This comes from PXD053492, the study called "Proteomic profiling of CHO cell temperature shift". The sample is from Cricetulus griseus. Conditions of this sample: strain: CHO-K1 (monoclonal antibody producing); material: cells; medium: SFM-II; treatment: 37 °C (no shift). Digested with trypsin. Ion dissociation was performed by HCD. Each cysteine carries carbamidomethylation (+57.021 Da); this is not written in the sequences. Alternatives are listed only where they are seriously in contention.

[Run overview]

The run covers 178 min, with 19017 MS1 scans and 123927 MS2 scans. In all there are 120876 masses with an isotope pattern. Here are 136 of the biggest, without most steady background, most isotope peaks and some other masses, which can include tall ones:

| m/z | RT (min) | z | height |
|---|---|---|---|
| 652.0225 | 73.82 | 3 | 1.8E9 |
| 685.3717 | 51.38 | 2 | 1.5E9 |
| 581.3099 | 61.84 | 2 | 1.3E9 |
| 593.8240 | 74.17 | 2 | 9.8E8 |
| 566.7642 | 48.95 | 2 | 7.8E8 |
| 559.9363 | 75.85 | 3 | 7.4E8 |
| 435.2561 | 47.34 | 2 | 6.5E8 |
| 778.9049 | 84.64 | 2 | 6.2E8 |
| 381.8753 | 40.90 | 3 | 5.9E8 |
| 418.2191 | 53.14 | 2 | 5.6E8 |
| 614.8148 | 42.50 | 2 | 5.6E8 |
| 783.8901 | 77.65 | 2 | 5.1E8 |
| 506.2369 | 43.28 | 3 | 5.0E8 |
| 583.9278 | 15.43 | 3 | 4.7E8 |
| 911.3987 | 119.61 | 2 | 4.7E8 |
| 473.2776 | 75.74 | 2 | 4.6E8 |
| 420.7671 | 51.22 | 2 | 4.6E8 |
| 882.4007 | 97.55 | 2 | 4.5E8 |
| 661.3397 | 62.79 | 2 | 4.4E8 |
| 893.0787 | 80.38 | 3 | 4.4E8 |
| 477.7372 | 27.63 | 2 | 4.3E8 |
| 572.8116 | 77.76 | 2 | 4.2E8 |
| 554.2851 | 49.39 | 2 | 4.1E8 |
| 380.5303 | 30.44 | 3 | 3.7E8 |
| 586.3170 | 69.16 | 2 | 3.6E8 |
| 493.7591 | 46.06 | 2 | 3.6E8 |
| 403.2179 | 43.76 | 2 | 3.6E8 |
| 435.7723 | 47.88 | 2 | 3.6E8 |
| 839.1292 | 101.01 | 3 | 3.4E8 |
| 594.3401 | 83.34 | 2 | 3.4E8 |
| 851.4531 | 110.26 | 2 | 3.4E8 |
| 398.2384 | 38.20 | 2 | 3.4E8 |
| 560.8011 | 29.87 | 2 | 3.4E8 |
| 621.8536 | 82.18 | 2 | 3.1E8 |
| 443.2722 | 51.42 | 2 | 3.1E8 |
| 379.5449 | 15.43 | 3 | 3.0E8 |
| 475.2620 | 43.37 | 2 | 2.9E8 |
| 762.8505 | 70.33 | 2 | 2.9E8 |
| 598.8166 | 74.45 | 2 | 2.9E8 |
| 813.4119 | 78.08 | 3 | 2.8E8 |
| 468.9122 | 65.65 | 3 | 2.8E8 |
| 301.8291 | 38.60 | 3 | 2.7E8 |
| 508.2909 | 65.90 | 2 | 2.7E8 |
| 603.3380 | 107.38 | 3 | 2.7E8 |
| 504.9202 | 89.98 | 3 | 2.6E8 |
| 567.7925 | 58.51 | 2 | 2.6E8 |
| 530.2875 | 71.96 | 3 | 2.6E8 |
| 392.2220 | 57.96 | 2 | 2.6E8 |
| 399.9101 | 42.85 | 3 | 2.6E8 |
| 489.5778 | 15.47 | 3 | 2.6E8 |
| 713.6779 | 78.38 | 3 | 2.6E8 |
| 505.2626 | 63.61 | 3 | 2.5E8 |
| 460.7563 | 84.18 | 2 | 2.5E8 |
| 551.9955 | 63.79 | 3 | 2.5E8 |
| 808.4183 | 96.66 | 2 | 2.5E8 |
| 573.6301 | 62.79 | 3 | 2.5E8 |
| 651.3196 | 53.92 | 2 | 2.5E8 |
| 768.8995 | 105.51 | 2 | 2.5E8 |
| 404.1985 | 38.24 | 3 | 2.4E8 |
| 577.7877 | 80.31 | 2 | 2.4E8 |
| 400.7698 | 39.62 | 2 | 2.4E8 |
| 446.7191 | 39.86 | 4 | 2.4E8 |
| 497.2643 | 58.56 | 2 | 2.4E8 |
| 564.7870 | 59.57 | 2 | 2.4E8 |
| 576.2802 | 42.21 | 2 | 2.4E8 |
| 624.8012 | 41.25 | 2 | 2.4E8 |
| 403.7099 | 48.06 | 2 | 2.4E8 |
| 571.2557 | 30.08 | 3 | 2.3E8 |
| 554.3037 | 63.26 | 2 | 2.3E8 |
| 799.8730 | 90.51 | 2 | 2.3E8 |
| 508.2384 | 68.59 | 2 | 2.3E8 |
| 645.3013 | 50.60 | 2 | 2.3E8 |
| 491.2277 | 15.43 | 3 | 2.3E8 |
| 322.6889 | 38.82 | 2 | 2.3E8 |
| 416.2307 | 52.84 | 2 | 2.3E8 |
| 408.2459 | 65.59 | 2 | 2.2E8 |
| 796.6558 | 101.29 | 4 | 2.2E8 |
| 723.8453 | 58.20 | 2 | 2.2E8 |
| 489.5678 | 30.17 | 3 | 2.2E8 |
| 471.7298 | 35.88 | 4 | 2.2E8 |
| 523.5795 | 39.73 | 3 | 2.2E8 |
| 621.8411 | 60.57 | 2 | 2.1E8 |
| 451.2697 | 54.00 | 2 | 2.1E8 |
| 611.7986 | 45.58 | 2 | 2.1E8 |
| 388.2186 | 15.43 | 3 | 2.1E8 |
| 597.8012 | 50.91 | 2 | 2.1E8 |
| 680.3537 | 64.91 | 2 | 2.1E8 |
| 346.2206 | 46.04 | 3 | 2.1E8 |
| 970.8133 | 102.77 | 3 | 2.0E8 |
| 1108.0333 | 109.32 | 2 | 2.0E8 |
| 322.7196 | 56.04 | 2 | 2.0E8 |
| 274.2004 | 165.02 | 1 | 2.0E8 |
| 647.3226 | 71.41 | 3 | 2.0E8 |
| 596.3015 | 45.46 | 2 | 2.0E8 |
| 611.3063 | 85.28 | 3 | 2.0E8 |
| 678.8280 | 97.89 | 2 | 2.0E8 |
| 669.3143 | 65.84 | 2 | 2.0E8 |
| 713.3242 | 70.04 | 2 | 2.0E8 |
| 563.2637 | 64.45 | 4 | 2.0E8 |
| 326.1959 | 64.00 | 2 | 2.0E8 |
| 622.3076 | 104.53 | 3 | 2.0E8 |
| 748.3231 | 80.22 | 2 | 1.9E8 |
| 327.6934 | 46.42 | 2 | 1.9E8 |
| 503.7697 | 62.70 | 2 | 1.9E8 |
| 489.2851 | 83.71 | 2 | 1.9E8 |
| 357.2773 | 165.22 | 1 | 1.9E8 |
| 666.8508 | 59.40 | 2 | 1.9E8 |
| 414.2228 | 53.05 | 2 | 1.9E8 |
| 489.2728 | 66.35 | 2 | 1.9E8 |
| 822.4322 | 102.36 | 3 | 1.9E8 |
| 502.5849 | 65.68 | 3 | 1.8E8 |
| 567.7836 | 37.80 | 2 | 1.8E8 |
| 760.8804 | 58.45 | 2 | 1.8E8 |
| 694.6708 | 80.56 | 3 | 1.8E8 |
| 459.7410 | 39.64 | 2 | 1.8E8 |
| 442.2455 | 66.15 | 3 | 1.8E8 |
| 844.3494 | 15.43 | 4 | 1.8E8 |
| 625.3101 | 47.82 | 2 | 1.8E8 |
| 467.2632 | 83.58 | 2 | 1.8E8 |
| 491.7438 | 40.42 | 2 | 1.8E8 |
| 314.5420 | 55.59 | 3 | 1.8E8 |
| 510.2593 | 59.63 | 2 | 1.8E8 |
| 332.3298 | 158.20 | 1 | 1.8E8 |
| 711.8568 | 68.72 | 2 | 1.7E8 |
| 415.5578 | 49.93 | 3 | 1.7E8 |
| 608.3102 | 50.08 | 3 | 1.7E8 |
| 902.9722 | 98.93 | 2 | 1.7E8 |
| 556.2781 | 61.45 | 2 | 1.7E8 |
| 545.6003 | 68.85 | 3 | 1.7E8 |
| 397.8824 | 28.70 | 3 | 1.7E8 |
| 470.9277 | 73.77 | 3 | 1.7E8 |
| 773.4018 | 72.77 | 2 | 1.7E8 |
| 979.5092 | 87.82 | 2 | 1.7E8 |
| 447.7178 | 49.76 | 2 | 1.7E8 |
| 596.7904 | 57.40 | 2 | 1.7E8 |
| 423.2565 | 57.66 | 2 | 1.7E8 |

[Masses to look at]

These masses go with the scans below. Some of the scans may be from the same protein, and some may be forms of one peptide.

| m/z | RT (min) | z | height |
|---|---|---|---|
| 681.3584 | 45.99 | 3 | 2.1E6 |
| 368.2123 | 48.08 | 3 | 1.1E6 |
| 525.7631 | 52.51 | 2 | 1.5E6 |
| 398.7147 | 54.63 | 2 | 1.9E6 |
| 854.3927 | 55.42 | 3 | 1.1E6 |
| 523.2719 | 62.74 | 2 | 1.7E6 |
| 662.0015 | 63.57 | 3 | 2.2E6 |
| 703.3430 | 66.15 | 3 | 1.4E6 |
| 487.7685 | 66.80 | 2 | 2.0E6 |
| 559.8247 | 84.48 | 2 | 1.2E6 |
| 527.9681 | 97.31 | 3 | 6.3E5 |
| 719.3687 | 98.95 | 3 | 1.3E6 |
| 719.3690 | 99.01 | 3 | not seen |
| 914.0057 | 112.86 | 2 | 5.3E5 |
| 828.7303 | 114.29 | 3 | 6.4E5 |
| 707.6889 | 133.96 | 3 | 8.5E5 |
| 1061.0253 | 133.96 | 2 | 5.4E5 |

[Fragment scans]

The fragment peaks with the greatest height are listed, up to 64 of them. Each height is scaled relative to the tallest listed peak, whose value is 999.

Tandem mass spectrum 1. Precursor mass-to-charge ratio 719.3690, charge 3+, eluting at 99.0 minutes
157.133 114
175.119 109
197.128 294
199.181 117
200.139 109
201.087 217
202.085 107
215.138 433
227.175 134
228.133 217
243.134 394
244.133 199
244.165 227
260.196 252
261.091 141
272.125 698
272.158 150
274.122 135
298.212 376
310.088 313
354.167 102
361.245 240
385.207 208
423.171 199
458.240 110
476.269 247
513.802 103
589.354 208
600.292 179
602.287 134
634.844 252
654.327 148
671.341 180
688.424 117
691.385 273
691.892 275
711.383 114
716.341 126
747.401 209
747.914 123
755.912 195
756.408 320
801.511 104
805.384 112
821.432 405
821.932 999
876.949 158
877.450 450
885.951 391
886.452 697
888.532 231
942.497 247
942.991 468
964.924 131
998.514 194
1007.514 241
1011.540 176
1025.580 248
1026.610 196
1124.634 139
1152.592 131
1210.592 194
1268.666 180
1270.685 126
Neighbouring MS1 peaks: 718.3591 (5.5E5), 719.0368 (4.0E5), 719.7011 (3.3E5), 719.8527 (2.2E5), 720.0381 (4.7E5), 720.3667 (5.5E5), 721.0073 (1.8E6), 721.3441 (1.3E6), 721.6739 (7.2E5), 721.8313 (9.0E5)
Leading candidate: AAELEMELNEHSLVIDTLK via the M+1 peak, 90%
Matched peaks:
  821.932 y14^2 isotope
  272.125 b3
  886.452 y15^2 isotope
  942.991 y16^2 isotope
  877.450 y15-NH3^2
  821.432 y14^2
  885.951 y15^2
  756.408 y13^2 isotope
  691.892 y12^2 isotope
  691.385 y12^2
  634.844 y11^2
  260.196 y2
  1025.580 y9
  942.497 y16^2
  476.269 y4
  361.245 y3
  888.532 y8
  747.401 y13-NH3^2
  589.354 y5
  385.207 b4
  244.133 a3
  755.912 y13^2
  998.514 y17-NH3^2
  1268.666 y11
  876.949 y15-H2O^2
  688.424 y6
  801.511 y7

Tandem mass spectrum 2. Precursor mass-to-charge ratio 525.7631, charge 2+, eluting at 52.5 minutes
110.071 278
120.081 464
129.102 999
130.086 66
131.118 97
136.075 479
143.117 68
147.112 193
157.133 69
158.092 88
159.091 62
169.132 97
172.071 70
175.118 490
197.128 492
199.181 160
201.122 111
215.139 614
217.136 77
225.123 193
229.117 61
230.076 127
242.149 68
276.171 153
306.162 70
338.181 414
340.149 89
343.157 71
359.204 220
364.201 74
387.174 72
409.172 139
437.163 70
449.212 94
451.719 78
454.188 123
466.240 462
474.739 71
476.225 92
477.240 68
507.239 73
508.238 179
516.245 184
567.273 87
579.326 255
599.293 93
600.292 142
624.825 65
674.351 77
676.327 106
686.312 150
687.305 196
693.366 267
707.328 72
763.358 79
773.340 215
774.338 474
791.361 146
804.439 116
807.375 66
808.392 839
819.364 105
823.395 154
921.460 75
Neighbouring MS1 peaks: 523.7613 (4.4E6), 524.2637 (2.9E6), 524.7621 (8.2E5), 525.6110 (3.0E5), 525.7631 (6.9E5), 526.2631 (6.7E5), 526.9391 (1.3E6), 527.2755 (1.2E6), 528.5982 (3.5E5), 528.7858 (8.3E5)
Leading candidate: ELDNLQYR, 98%
From: non-specific serine/threonine protein kinase (Taok1, A0A9J7GD76)
Matched peaks:
  808.392 y6
  215.139 a2
  175.118 y1
  136.075 imm(Y)
  466.240 y3
  338.181 y2
  693.366 y5
  579.326 y4
  225.123 b2-H2O
  791.361 y6-NH3
  454.188 b4-H2O
  449.212 y3-NH3
  340.149 b3-H2O
  158.092 y1-NH3
  567.273 b5-H2O
  343.157 int. LDN

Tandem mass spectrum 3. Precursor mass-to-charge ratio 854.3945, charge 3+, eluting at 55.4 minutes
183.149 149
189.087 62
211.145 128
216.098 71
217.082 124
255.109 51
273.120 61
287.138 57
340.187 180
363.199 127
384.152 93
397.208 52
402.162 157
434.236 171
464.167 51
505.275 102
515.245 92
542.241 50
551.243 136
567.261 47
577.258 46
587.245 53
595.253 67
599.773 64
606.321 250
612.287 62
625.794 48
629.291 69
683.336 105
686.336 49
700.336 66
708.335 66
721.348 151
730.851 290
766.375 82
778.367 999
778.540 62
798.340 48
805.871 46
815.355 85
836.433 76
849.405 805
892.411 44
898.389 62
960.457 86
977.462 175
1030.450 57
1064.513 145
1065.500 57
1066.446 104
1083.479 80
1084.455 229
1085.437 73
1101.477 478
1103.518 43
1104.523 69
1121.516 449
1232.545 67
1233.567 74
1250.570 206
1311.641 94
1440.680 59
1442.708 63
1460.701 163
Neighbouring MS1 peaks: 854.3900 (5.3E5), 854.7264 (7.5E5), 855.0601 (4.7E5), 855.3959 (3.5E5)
Leading candidate: SEGQLNGETNAPIEGSQAGDTAASTR, 99%
From: Protein SON isoform X2 (Son, A0A9J7JPR0)
Matched peaks:
  778.367 y8
  849.405 y9
  1101.477 b11
  1121.516 y12
  730.851 y15^2
  606.321 y6
  1084.455 b11-NH3
  1250.570 y13
  340.187 int. PIE
  977.462 y10
  434.236 y4
  1460.701 y15
  402.162 b4
  721.348 y7
  183.149 int. PI-CO
  1064.513 y11
  211.145 int. PI
  363.199 y3
  217.082 b2
  505.275 y5
  1311.641 b13
  384.152 b4-H2O
  515.245 b5
  815.355 b8
  766.375 y16^2
  1083.479 b11-H2O
  216.098 int. TN
  629.291 b6
  1232.545 y13-H2O
  1442.708 y15-H2O
  898.389 b9-H2O
  189.087 a2
  273.120 int. GSQ
  1440.680 b14
  1030.450 b10
  287.138 int. TNA
  397.208 int. PIEG
  255.109 int. GSQ-H2O
  625.794 y13^2
  798.340 b8-NH3
  1103.518 y12-H2O

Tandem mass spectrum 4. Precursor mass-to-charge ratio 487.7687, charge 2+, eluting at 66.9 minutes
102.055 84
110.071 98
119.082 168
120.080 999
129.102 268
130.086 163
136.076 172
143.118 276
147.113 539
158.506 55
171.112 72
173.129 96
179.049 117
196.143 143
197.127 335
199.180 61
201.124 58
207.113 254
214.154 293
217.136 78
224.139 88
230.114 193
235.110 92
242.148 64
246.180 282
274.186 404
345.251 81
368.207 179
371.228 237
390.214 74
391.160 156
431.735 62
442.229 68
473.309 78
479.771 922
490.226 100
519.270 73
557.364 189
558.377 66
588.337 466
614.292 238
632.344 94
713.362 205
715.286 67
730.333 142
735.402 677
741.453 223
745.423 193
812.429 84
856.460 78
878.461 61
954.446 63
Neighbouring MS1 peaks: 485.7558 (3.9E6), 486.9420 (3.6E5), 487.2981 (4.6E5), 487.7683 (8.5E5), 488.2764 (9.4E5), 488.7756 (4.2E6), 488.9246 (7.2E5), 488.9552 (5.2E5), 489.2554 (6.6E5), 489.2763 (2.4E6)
Leading candidate: TQILEGWK, 90%
From: NAD(P)H dehydrogenase [quinone] 1 (Nqo1, G3I015)
Matched peaks:
  147.113 y1
  129.102 y1-H2O
  745.423 y6
  230.114 b2
  130.086 y1-NH3
  632.344 y5
  102.055 imm(E)
  856.460 y7-NH3
  390.214 y3

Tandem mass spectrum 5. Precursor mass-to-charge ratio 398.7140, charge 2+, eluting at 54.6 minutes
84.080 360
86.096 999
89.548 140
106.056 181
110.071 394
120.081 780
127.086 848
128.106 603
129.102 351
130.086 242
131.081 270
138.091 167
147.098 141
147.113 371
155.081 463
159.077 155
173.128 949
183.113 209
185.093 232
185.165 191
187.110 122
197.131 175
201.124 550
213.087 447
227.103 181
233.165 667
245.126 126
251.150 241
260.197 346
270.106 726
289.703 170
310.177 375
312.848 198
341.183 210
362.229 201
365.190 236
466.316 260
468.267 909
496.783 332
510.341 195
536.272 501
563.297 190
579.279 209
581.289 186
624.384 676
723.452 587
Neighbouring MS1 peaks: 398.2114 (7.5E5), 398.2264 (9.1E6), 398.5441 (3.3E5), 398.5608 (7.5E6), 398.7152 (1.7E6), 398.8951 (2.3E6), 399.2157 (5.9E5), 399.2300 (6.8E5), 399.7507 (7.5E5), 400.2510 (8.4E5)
Leading candidate: no reliable match

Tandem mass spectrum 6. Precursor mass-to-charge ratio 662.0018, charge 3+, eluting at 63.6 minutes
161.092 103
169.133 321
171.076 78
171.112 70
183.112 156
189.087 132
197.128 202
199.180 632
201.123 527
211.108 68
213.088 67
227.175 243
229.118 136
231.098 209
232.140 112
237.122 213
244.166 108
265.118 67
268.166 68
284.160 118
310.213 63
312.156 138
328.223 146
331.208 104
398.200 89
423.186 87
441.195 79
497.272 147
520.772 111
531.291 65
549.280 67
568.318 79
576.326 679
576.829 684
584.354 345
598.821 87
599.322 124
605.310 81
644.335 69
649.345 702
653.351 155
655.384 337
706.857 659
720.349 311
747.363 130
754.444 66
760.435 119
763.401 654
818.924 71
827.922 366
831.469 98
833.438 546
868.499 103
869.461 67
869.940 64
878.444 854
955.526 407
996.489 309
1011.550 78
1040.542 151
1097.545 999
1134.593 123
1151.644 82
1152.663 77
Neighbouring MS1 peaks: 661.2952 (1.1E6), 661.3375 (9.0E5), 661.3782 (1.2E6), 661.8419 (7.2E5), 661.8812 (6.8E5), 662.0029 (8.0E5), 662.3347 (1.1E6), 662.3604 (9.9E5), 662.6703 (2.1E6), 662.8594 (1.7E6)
Leading candidate: EVTELDTRPPVSEAEVGR, 99%
From: Protein SON isoform X2 (Son, A0A9J7JPR0)
Matched peaks:
  878.444 y16^2
  649.345 y12^2
  706.857 y13^2
  763.401 y14^2
  201.123 a2
  827.922 y15^2
  1040.542 y10
  312.156 b3-H2O
  229.118 b2
  747.363 y7
  599.322 y11^2 isotope
  284.160 int. PVS
  232.140 y2
  520.772 y10^2
  331.208 y3
  598.821 y11^2
  441.195 b4-H2O
  818.924 y15-H2O^2
  211.108 b2-H2O
  531.291 y5
  869.940 y16-NH3^2
Another precursor seems to contribute: AVPVSNVAPAAIGR/2 at m/z 661.38, with b2 171.112, b3 268.166, y6 584.354, y7 655.384, y9 868.499, y10 955.526, y12 1151.644

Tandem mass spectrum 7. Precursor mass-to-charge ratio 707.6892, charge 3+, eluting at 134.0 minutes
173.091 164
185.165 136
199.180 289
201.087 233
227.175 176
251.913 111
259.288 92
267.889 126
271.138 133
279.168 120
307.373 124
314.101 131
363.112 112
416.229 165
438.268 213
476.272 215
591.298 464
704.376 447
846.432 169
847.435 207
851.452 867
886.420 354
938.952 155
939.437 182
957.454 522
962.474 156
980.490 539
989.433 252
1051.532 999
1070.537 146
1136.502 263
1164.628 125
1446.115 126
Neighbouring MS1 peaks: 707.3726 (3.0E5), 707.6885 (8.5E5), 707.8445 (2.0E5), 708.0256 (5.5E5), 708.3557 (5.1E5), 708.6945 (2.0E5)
Leading candidate: LLQSADEEAIAEFLDESLK, 99%
From: WW domain-binding protein 4 (H671_1g3622, A0A061IJV5)
Matched peaks:
  1051.532 y9
  851.452 y7
  980.490 y8
  957.454 b9
  591.298 y5
  704.376 y6
  886.420 b8
  199.180 a2
  201.087 int. EA
  476.272 y4
  939.437 b9-H2O
  227.175 b2
  173.091 int. EA-CO
  962.474 y8-H2O
  938.952 y17-H2O^2
  1070.537 b10
  1164.628 y10

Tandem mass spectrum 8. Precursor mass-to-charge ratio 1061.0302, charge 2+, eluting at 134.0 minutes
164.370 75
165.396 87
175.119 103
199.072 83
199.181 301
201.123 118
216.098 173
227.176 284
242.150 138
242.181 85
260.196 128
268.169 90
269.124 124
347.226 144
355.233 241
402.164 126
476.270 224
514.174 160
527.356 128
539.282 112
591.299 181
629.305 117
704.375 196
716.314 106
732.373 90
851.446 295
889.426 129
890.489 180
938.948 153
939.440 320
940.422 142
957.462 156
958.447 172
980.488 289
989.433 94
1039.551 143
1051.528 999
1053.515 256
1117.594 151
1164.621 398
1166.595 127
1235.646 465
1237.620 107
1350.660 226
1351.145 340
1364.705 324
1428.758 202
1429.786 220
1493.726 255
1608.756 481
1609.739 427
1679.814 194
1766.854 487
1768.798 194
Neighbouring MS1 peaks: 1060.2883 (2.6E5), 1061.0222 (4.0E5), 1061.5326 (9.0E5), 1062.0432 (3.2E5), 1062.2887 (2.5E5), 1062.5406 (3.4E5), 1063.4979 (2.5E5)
The same neutral mass as scan 7, in a different charge state and at about the same time. Shared peaks include that scan's b9, y4, y5, y6, y7, y8, y9 and y10.
Leading candidate: LLQSADEEAIAEFLDESLK, 99%
From: WW domain-binding protein 4 (H671_1g3622, A0A061IJV5)
Matched peaks:
  1051.528 y9
  1766.854 y16
  1608.756 y14
  1235.646 y11
  1164.621 y10
  1364.705 y12
  939.440 b9-H2O
  199.181 a2
  851.446 y7
  980.488 y8
  227.176 b2
  1053.515 b10-NH3
  1493.726 y13
  355.233 b3
  476.270 y4
  704.375 y6
  1679.814 y15
  591.299 y5
  216.098 int. QS
  957.462 b9
  938.948 y17-H2O^2
  347.226 y3
  940.422 b9-NH3
  242.150 int. LQ
  260.196 y2
  201.123 int. SL

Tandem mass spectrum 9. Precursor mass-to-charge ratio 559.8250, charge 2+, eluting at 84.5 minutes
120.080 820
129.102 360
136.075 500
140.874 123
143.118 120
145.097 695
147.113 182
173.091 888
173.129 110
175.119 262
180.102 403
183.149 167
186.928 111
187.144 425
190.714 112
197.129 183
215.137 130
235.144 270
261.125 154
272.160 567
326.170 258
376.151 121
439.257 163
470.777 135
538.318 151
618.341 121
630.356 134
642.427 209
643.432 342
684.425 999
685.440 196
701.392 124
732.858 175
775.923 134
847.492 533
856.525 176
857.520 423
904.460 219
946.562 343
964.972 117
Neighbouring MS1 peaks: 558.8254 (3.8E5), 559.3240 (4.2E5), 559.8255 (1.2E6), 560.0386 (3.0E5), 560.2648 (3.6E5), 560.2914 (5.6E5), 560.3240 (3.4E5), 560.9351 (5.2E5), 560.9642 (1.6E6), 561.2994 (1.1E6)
Leading candidate: not identified

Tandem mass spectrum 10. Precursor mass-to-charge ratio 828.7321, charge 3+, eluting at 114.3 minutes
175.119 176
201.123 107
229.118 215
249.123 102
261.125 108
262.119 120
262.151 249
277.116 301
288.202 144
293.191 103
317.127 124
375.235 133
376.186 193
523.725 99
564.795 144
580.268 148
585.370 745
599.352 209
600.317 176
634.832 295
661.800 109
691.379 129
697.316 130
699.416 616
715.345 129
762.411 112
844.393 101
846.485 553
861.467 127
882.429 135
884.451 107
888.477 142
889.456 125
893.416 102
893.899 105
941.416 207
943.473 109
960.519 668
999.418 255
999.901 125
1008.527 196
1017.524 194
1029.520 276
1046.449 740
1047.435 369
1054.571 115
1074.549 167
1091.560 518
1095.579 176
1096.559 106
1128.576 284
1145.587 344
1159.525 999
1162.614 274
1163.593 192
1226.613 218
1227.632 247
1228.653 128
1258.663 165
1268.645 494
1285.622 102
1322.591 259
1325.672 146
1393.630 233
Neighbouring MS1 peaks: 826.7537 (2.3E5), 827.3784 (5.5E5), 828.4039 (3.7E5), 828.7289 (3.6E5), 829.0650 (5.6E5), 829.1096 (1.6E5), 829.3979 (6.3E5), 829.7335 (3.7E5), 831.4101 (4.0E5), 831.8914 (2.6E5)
Leading candidate: KGWEVDESDLYAMNFNPIISR, 99%
From: NAD(P)H dehydrogenase [quinone] 1 (Nqo1, G3I015)
Matched peaks:
  1159.525 b10
  585.370 y5
  1046.449 b9
  960.519 y8
  699.416 y6
  846.485 y7
  1091.560 y9
  1145.587 y10-NH3
  1162.614 y10
  1322.591 b11
  262.151 y2
  1393.630 b12
  229.118 int. EV
  941.416 b16-H2O^2
  175.119 y1
  600.317 b5
  1074.549 y9-NH3
  580.268 b10^2
  1325.672 y11
  375.235 y3
  697.316 b12^2
  715.345 b6
  317.127 int. AMN
  262.119 int. NF
  661.800 b11^2
  201.123 int. IS
  293.191 y5^2
  844.393 b7
  523.725 b9^2

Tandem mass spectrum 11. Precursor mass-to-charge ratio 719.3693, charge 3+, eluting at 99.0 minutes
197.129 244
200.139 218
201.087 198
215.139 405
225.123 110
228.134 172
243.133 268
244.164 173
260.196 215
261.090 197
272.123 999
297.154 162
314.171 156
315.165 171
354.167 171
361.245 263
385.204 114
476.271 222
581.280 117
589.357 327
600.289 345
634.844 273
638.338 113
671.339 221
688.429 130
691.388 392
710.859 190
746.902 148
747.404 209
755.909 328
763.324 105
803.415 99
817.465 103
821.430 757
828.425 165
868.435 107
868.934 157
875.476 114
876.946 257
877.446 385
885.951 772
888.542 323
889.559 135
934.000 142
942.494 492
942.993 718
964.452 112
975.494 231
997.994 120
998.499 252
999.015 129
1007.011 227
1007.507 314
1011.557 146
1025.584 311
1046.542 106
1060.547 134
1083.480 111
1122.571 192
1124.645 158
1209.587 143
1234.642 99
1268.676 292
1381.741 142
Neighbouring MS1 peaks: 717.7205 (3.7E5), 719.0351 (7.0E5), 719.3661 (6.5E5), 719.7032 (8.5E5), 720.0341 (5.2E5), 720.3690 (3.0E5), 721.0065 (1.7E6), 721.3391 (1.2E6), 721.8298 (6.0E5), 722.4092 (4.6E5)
Leading candidate: AAELEMELNEHSLVIDTLK via the M+1 peak, 90%
Matched peaks:
  272.123 b3
  885.951 y15^2
  821.430 y14^2
  942.993 y16^2 isotope
  942.494 y16^2
  215.139 int. TL
  691.388 y12^2
  877.446 y15-NH3^2
  755.909 y13^2
  589.357 y5
  888.542 y8
  1007.507 y17^2 isotope
  1025.584 y9
  1268.676 y11
  634.844 y11^2
  243.133 int. EL
  361.245 y3
  876.946 y15-H2O^2
  998.499 y17-NH3^2
  197.129 int. TL-H2O
  1007.011 y17^2
  476.271 y4
  200.139 int. LN-CO
  260.196 y2
  747.404 y13-NH3^2
  201.087 int. AE
  261.090 int. EM
  228.134 int. LN
  314.171 int. AEL
  746.902 y13-H2O^2
  688.429 y6
  997.994 y17-H2O^2
  385.204 b4
  225.123 int. EL-H2O

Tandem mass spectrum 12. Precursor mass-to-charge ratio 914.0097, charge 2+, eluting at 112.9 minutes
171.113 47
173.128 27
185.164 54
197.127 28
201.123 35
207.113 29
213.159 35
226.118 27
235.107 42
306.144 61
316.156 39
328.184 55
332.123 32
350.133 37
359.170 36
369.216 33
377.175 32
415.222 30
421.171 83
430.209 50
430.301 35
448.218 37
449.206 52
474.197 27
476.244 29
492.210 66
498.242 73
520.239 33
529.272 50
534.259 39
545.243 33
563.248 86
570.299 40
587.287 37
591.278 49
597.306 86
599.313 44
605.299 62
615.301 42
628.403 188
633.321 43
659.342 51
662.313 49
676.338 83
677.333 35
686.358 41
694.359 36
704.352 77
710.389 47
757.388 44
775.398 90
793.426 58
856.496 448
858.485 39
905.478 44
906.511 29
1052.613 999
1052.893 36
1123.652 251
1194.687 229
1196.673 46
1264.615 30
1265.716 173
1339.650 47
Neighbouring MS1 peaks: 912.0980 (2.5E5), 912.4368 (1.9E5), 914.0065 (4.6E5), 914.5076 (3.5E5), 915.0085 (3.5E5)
Leading candidate: VLDSFAAAPVPMPTAVLK, 99%
From: Protein SON isoform X2 (Son, A0A9J7JPR0)
Matched peaks:
  1052.613 y10
  856.496 y8
  1123.652 y11
  1194.687 y12
  628.403 y6
  1265.716 y13
  775.398 b8
  597.306 int. PMPTAV
  421.171 int. DSFA
  704.352 b7
  306.144 int. SFA
  328.184 b3
  185.164 a2
  171.113 int. AV
  757.388 b8-H2O
  905.478 precursor-NH3^2
  633.321 b6
  615.301 b6-H2O
  235.107 int. SF
  686.358 b7-H2O
  350.133 int. DSF
  430.301 y4
  213.159 b2
  332.123 int. DSF-H2O
  415.222 b4
  207.113 int. SF-CO
  197.127 int. PV

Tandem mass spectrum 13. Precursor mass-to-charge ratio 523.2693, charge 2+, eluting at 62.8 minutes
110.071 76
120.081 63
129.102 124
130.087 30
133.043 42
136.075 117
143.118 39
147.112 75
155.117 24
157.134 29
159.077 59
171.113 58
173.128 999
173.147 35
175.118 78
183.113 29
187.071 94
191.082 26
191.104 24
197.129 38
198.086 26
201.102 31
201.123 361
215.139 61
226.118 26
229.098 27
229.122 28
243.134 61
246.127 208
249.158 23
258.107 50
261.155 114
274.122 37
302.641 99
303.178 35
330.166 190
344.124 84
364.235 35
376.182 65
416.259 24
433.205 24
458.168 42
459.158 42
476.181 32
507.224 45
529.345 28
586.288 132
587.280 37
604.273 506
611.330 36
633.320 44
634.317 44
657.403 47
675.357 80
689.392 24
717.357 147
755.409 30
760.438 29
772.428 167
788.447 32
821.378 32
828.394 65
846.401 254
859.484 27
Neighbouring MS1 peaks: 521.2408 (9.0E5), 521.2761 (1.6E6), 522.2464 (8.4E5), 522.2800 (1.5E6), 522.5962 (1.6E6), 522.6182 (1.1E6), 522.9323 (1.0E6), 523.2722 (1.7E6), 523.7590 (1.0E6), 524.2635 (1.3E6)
Leading candidate: CLDQLIQR, 90%
From: WW domain-binding protein 4 (H671_1g3622, A0A061IJV5)
Matched peaks:
  246.127 a2
  772.428 y6
  175.118 y1
  657.403 y5
  133.043 a1
  274.122 b2
  303.178 y2
  755.409 y6-NH3
  529.345 y4
  416.259 y3

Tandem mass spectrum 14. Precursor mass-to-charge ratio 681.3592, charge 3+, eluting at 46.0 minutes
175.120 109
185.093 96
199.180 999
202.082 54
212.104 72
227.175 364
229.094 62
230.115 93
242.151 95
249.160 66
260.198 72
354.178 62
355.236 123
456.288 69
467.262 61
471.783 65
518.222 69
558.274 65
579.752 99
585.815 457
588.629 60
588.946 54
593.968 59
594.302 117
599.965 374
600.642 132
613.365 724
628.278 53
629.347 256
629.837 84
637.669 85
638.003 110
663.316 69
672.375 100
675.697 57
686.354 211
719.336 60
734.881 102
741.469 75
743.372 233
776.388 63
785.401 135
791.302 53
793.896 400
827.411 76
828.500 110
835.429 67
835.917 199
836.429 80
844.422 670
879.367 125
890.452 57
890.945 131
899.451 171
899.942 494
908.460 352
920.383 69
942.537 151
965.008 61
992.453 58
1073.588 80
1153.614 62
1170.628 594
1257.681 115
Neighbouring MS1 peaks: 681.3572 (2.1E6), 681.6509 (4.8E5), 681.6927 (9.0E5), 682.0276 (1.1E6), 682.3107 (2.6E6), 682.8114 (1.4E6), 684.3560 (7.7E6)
Leading candidate: LLQTTNNSPMNSKPQQIK, 99%
From: GTP-binding protein 1 (Gtpbp1, A0A8C2MJ36)
Matched peaks:
  199.180 a2
  613.365 y5
  844.422 y15^2
  1170.628 y10
  899.942 y16-NH3^2
  585.815 y10^2
  793.896 y14^2
  227.175 b2
  908.460 y16^2
  629.347 y11^2
  743.372 y13^2
  686.354 y12^2
  835.917 y15-NH3^2
  899.451 y16-H2O^2
  942.537 y8
  785.401 b7
  355.236 b3
  1257.681 y11
  828.500 y7
  185.093 int. SP
  242.151 int. LQ
  230.115 int. QT
  1073.588 y9
  741.469 y6
  260.198 y2
  212.104 int. QT-H2O
  456.288 b4
  835.429 y15-H2O^2
  558.274 int. PMNSK
  229.094 int. NN
  1153.614 y10-NH3
  354.178 int. PQQ
  965.008 y17^2
  467.262 int. PQQI
  675.697 precursor-NH3^3
  202.082 int. NS

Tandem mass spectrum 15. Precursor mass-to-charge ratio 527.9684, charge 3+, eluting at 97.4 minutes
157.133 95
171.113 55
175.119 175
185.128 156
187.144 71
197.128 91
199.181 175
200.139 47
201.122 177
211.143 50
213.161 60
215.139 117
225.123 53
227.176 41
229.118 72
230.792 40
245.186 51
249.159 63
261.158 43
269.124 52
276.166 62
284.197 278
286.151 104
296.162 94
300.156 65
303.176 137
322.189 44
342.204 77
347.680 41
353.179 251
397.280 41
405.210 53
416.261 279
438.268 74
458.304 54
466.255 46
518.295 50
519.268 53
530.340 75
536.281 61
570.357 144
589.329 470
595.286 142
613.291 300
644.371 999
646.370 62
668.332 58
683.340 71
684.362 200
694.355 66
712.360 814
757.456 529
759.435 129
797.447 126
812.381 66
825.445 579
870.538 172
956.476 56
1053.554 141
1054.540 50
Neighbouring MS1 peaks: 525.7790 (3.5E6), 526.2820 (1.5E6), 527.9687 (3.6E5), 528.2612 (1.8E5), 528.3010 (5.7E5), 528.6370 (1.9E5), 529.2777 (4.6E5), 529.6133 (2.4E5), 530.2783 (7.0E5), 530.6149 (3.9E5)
Leading candidate: ERPETVLIDLIQR, 99%
From: non-specific serine/threonine protein kinase (Taok1, A0A9J7GD76)
Matched peaks:
  644.371 y5
  712.360 b6
  825.445 b7
  757.456 y6
  613.291 b5
  416.261 y3
  684.362 a6
  201.122 int. TV
  199.181 int. LI-CO
  175.119 y1
  870.538 y7
  595.286 b5-H2O
  1053.554 b9
  303.176 y2
  797.447 a7
  286.151 b2
  342.204 int. LID
  229.118 int. ID
  694.355 b6-H2O
  213.161 int. VL
  269.124 b2-NH3
  347.680 b6-H2O^2
  227.176 int. LI

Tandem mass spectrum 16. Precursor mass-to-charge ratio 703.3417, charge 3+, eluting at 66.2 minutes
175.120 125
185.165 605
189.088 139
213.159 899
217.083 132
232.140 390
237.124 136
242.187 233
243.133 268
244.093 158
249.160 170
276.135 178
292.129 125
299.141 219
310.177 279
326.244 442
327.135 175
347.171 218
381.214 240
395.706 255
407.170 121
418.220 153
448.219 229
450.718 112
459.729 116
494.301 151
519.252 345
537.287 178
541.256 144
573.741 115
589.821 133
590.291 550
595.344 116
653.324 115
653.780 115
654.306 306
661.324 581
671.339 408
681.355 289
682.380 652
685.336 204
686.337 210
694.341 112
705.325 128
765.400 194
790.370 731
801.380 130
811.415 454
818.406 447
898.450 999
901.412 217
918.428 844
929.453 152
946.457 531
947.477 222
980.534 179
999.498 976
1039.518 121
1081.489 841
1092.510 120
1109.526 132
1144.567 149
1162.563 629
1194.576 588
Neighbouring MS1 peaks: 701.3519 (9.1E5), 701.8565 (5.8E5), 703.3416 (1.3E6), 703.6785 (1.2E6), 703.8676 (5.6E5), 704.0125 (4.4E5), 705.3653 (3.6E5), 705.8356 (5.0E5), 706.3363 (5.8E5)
Leading candidate: LKDAENFQYTSESTLAYK, 99%
From: NAD(P)H dehydrogenase [quinone] 1 (Nqo1, G3I015)
Matched peaks:
  898.450 y8
  999.498 y9
  682.380 y6
  1162.563 y10
  946.457 b8
  811.415 y7
  818.406 b7
  671.339 b6
  654.306 b6-NH3
  310.177 y2
  381.214 y3
  242.187 b2
  929.453 b8-NH3
  494.301 y4
  1144.567 y10-H2O
  1109.526 b9
  801.380 b7-NH3
  705.325 b12-NH3^2
  1092.510 b9-NH3
  595.344 y5
  653.324 b6-H2O

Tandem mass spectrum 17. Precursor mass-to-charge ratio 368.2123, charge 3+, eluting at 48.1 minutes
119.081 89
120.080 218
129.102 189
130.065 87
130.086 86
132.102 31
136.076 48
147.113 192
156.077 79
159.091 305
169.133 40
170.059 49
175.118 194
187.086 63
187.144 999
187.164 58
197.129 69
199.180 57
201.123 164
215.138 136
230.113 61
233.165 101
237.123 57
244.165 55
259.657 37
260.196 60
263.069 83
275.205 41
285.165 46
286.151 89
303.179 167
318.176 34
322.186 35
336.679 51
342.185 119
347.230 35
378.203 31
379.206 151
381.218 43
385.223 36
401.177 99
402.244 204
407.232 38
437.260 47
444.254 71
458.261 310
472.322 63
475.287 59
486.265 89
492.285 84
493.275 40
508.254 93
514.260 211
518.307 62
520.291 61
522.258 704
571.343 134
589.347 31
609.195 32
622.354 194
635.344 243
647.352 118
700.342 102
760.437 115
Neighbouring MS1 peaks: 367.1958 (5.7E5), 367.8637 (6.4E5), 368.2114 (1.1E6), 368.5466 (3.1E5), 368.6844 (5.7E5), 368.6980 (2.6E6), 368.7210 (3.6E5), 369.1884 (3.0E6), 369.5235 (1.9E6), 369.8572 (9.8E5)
Relative to scan 4, the neutral mass is about 128.09 Da heavier. Shared peaks include that scan's b2 and y1. Moved by the same mass: that scan's y3 to 518.307 (y4 here), y5 to 760.437 (y6 here).
Leading candidate: TQILEGWKK, 99%
From: NAD(P)H dehydrogenase [quinone] 1 (Nqo1, G3I015)
Matched peaks:
  159.091 imm(W)
  147.113 y1
  129.102 y1-H2O
  647.352 y5
  760.437 y6
  130.086 y1-NH3
  492.285 y8-H2O^2
  444.254 y3-NH3
  518.307 y4
  230.113 b2
  437.260 y7^2
  275.205 y2
  259.657 y4^2
Another precursor seems to contribute: DRELWVQR/3 at m/z 367.86, with y1 175.118, y2 303.179, b3 401.177, y3 402.244, b4 514.260, b5 700.342

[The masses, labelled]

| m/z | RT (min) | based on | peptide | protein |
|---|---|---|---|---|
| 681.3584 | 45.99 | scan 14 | LLQTTNNSPMNSKPQQIK | Gtpbp1 |
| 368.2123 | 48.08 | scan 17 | TQILEGWKK | Nqo1 |
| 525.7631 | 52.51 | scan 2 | ELDNLQYR | Taok1 |
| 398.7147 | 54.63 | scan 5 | no label | - |
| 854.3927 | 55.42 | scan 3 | SEGQLNGETNAPIEGSQAGDTAASTR | Son |
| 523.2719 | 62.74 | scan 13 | CLDQLIQR | WW domain-binding protein 4 (A0A061IJV5) |
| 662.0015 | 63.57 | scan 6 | EVTELDTRPPVSEAEVGR | Son |
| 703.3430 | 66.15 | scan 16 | LKDAENFQYTSESTLAYK | Nqo1 |
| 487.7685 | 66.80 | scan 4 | TQILEGWK | Nqo1 |
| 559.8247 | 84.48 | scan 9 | no label | - |
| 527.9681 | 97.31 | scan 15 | ERPETVLIDLIQR | Taok1 |
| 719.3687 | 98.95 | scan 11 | AAELEMELNEHSLVIDTLK via the M+1 peak | - |
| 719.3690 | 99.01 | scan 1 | AAELEMELNEHSLVIDTLK via the M+1 peak | - |
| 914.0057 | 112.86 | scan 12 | VLDSFAAAPVPMPTAVLK | Son |
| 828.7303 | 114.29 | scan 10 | KGWEVDESDLYAMNFNPIISR | Nqo1 |
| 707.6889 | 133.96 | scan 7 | LLQSADEEAIAEFLDESLK | WW domain-binding protein 4 (A0A061IJV5) |
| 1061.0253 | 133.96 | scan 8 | LLQSADEEAIAEFLDESLK | WW domain-binding protein 4 (A0A061IJV5) |

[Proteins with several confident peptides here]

- Scans 2 and 15: 2 peptides of non-specific serine/threonine protein kinase (Taok1, A0A9J7GD76). These scans cover residues 284-296 and 303-310 of its 1001 residues.
- Scans 3, 6 and 12: 3 peptides of Protein SON isoform X2 (Son, A0A9J7JPR0). These scans cover residues 29-54, 240-257 and 1599-1616 of its 2480 residues.
- Scans 4, 10, 16 and 17: 4 peptides of NAD(P)H dehydrogenase [quinone] 1 (Nqo1, G3I015). These scans cover residues 33-53, 60-77 and 202-210 of its 274 residues.
- Scans 7, 8 and 13: 2 peptides of WW domain-binding protein 4 (H671_1g3622, A0A061IJV5). These scans cover residues 809-835 of its 838 residues.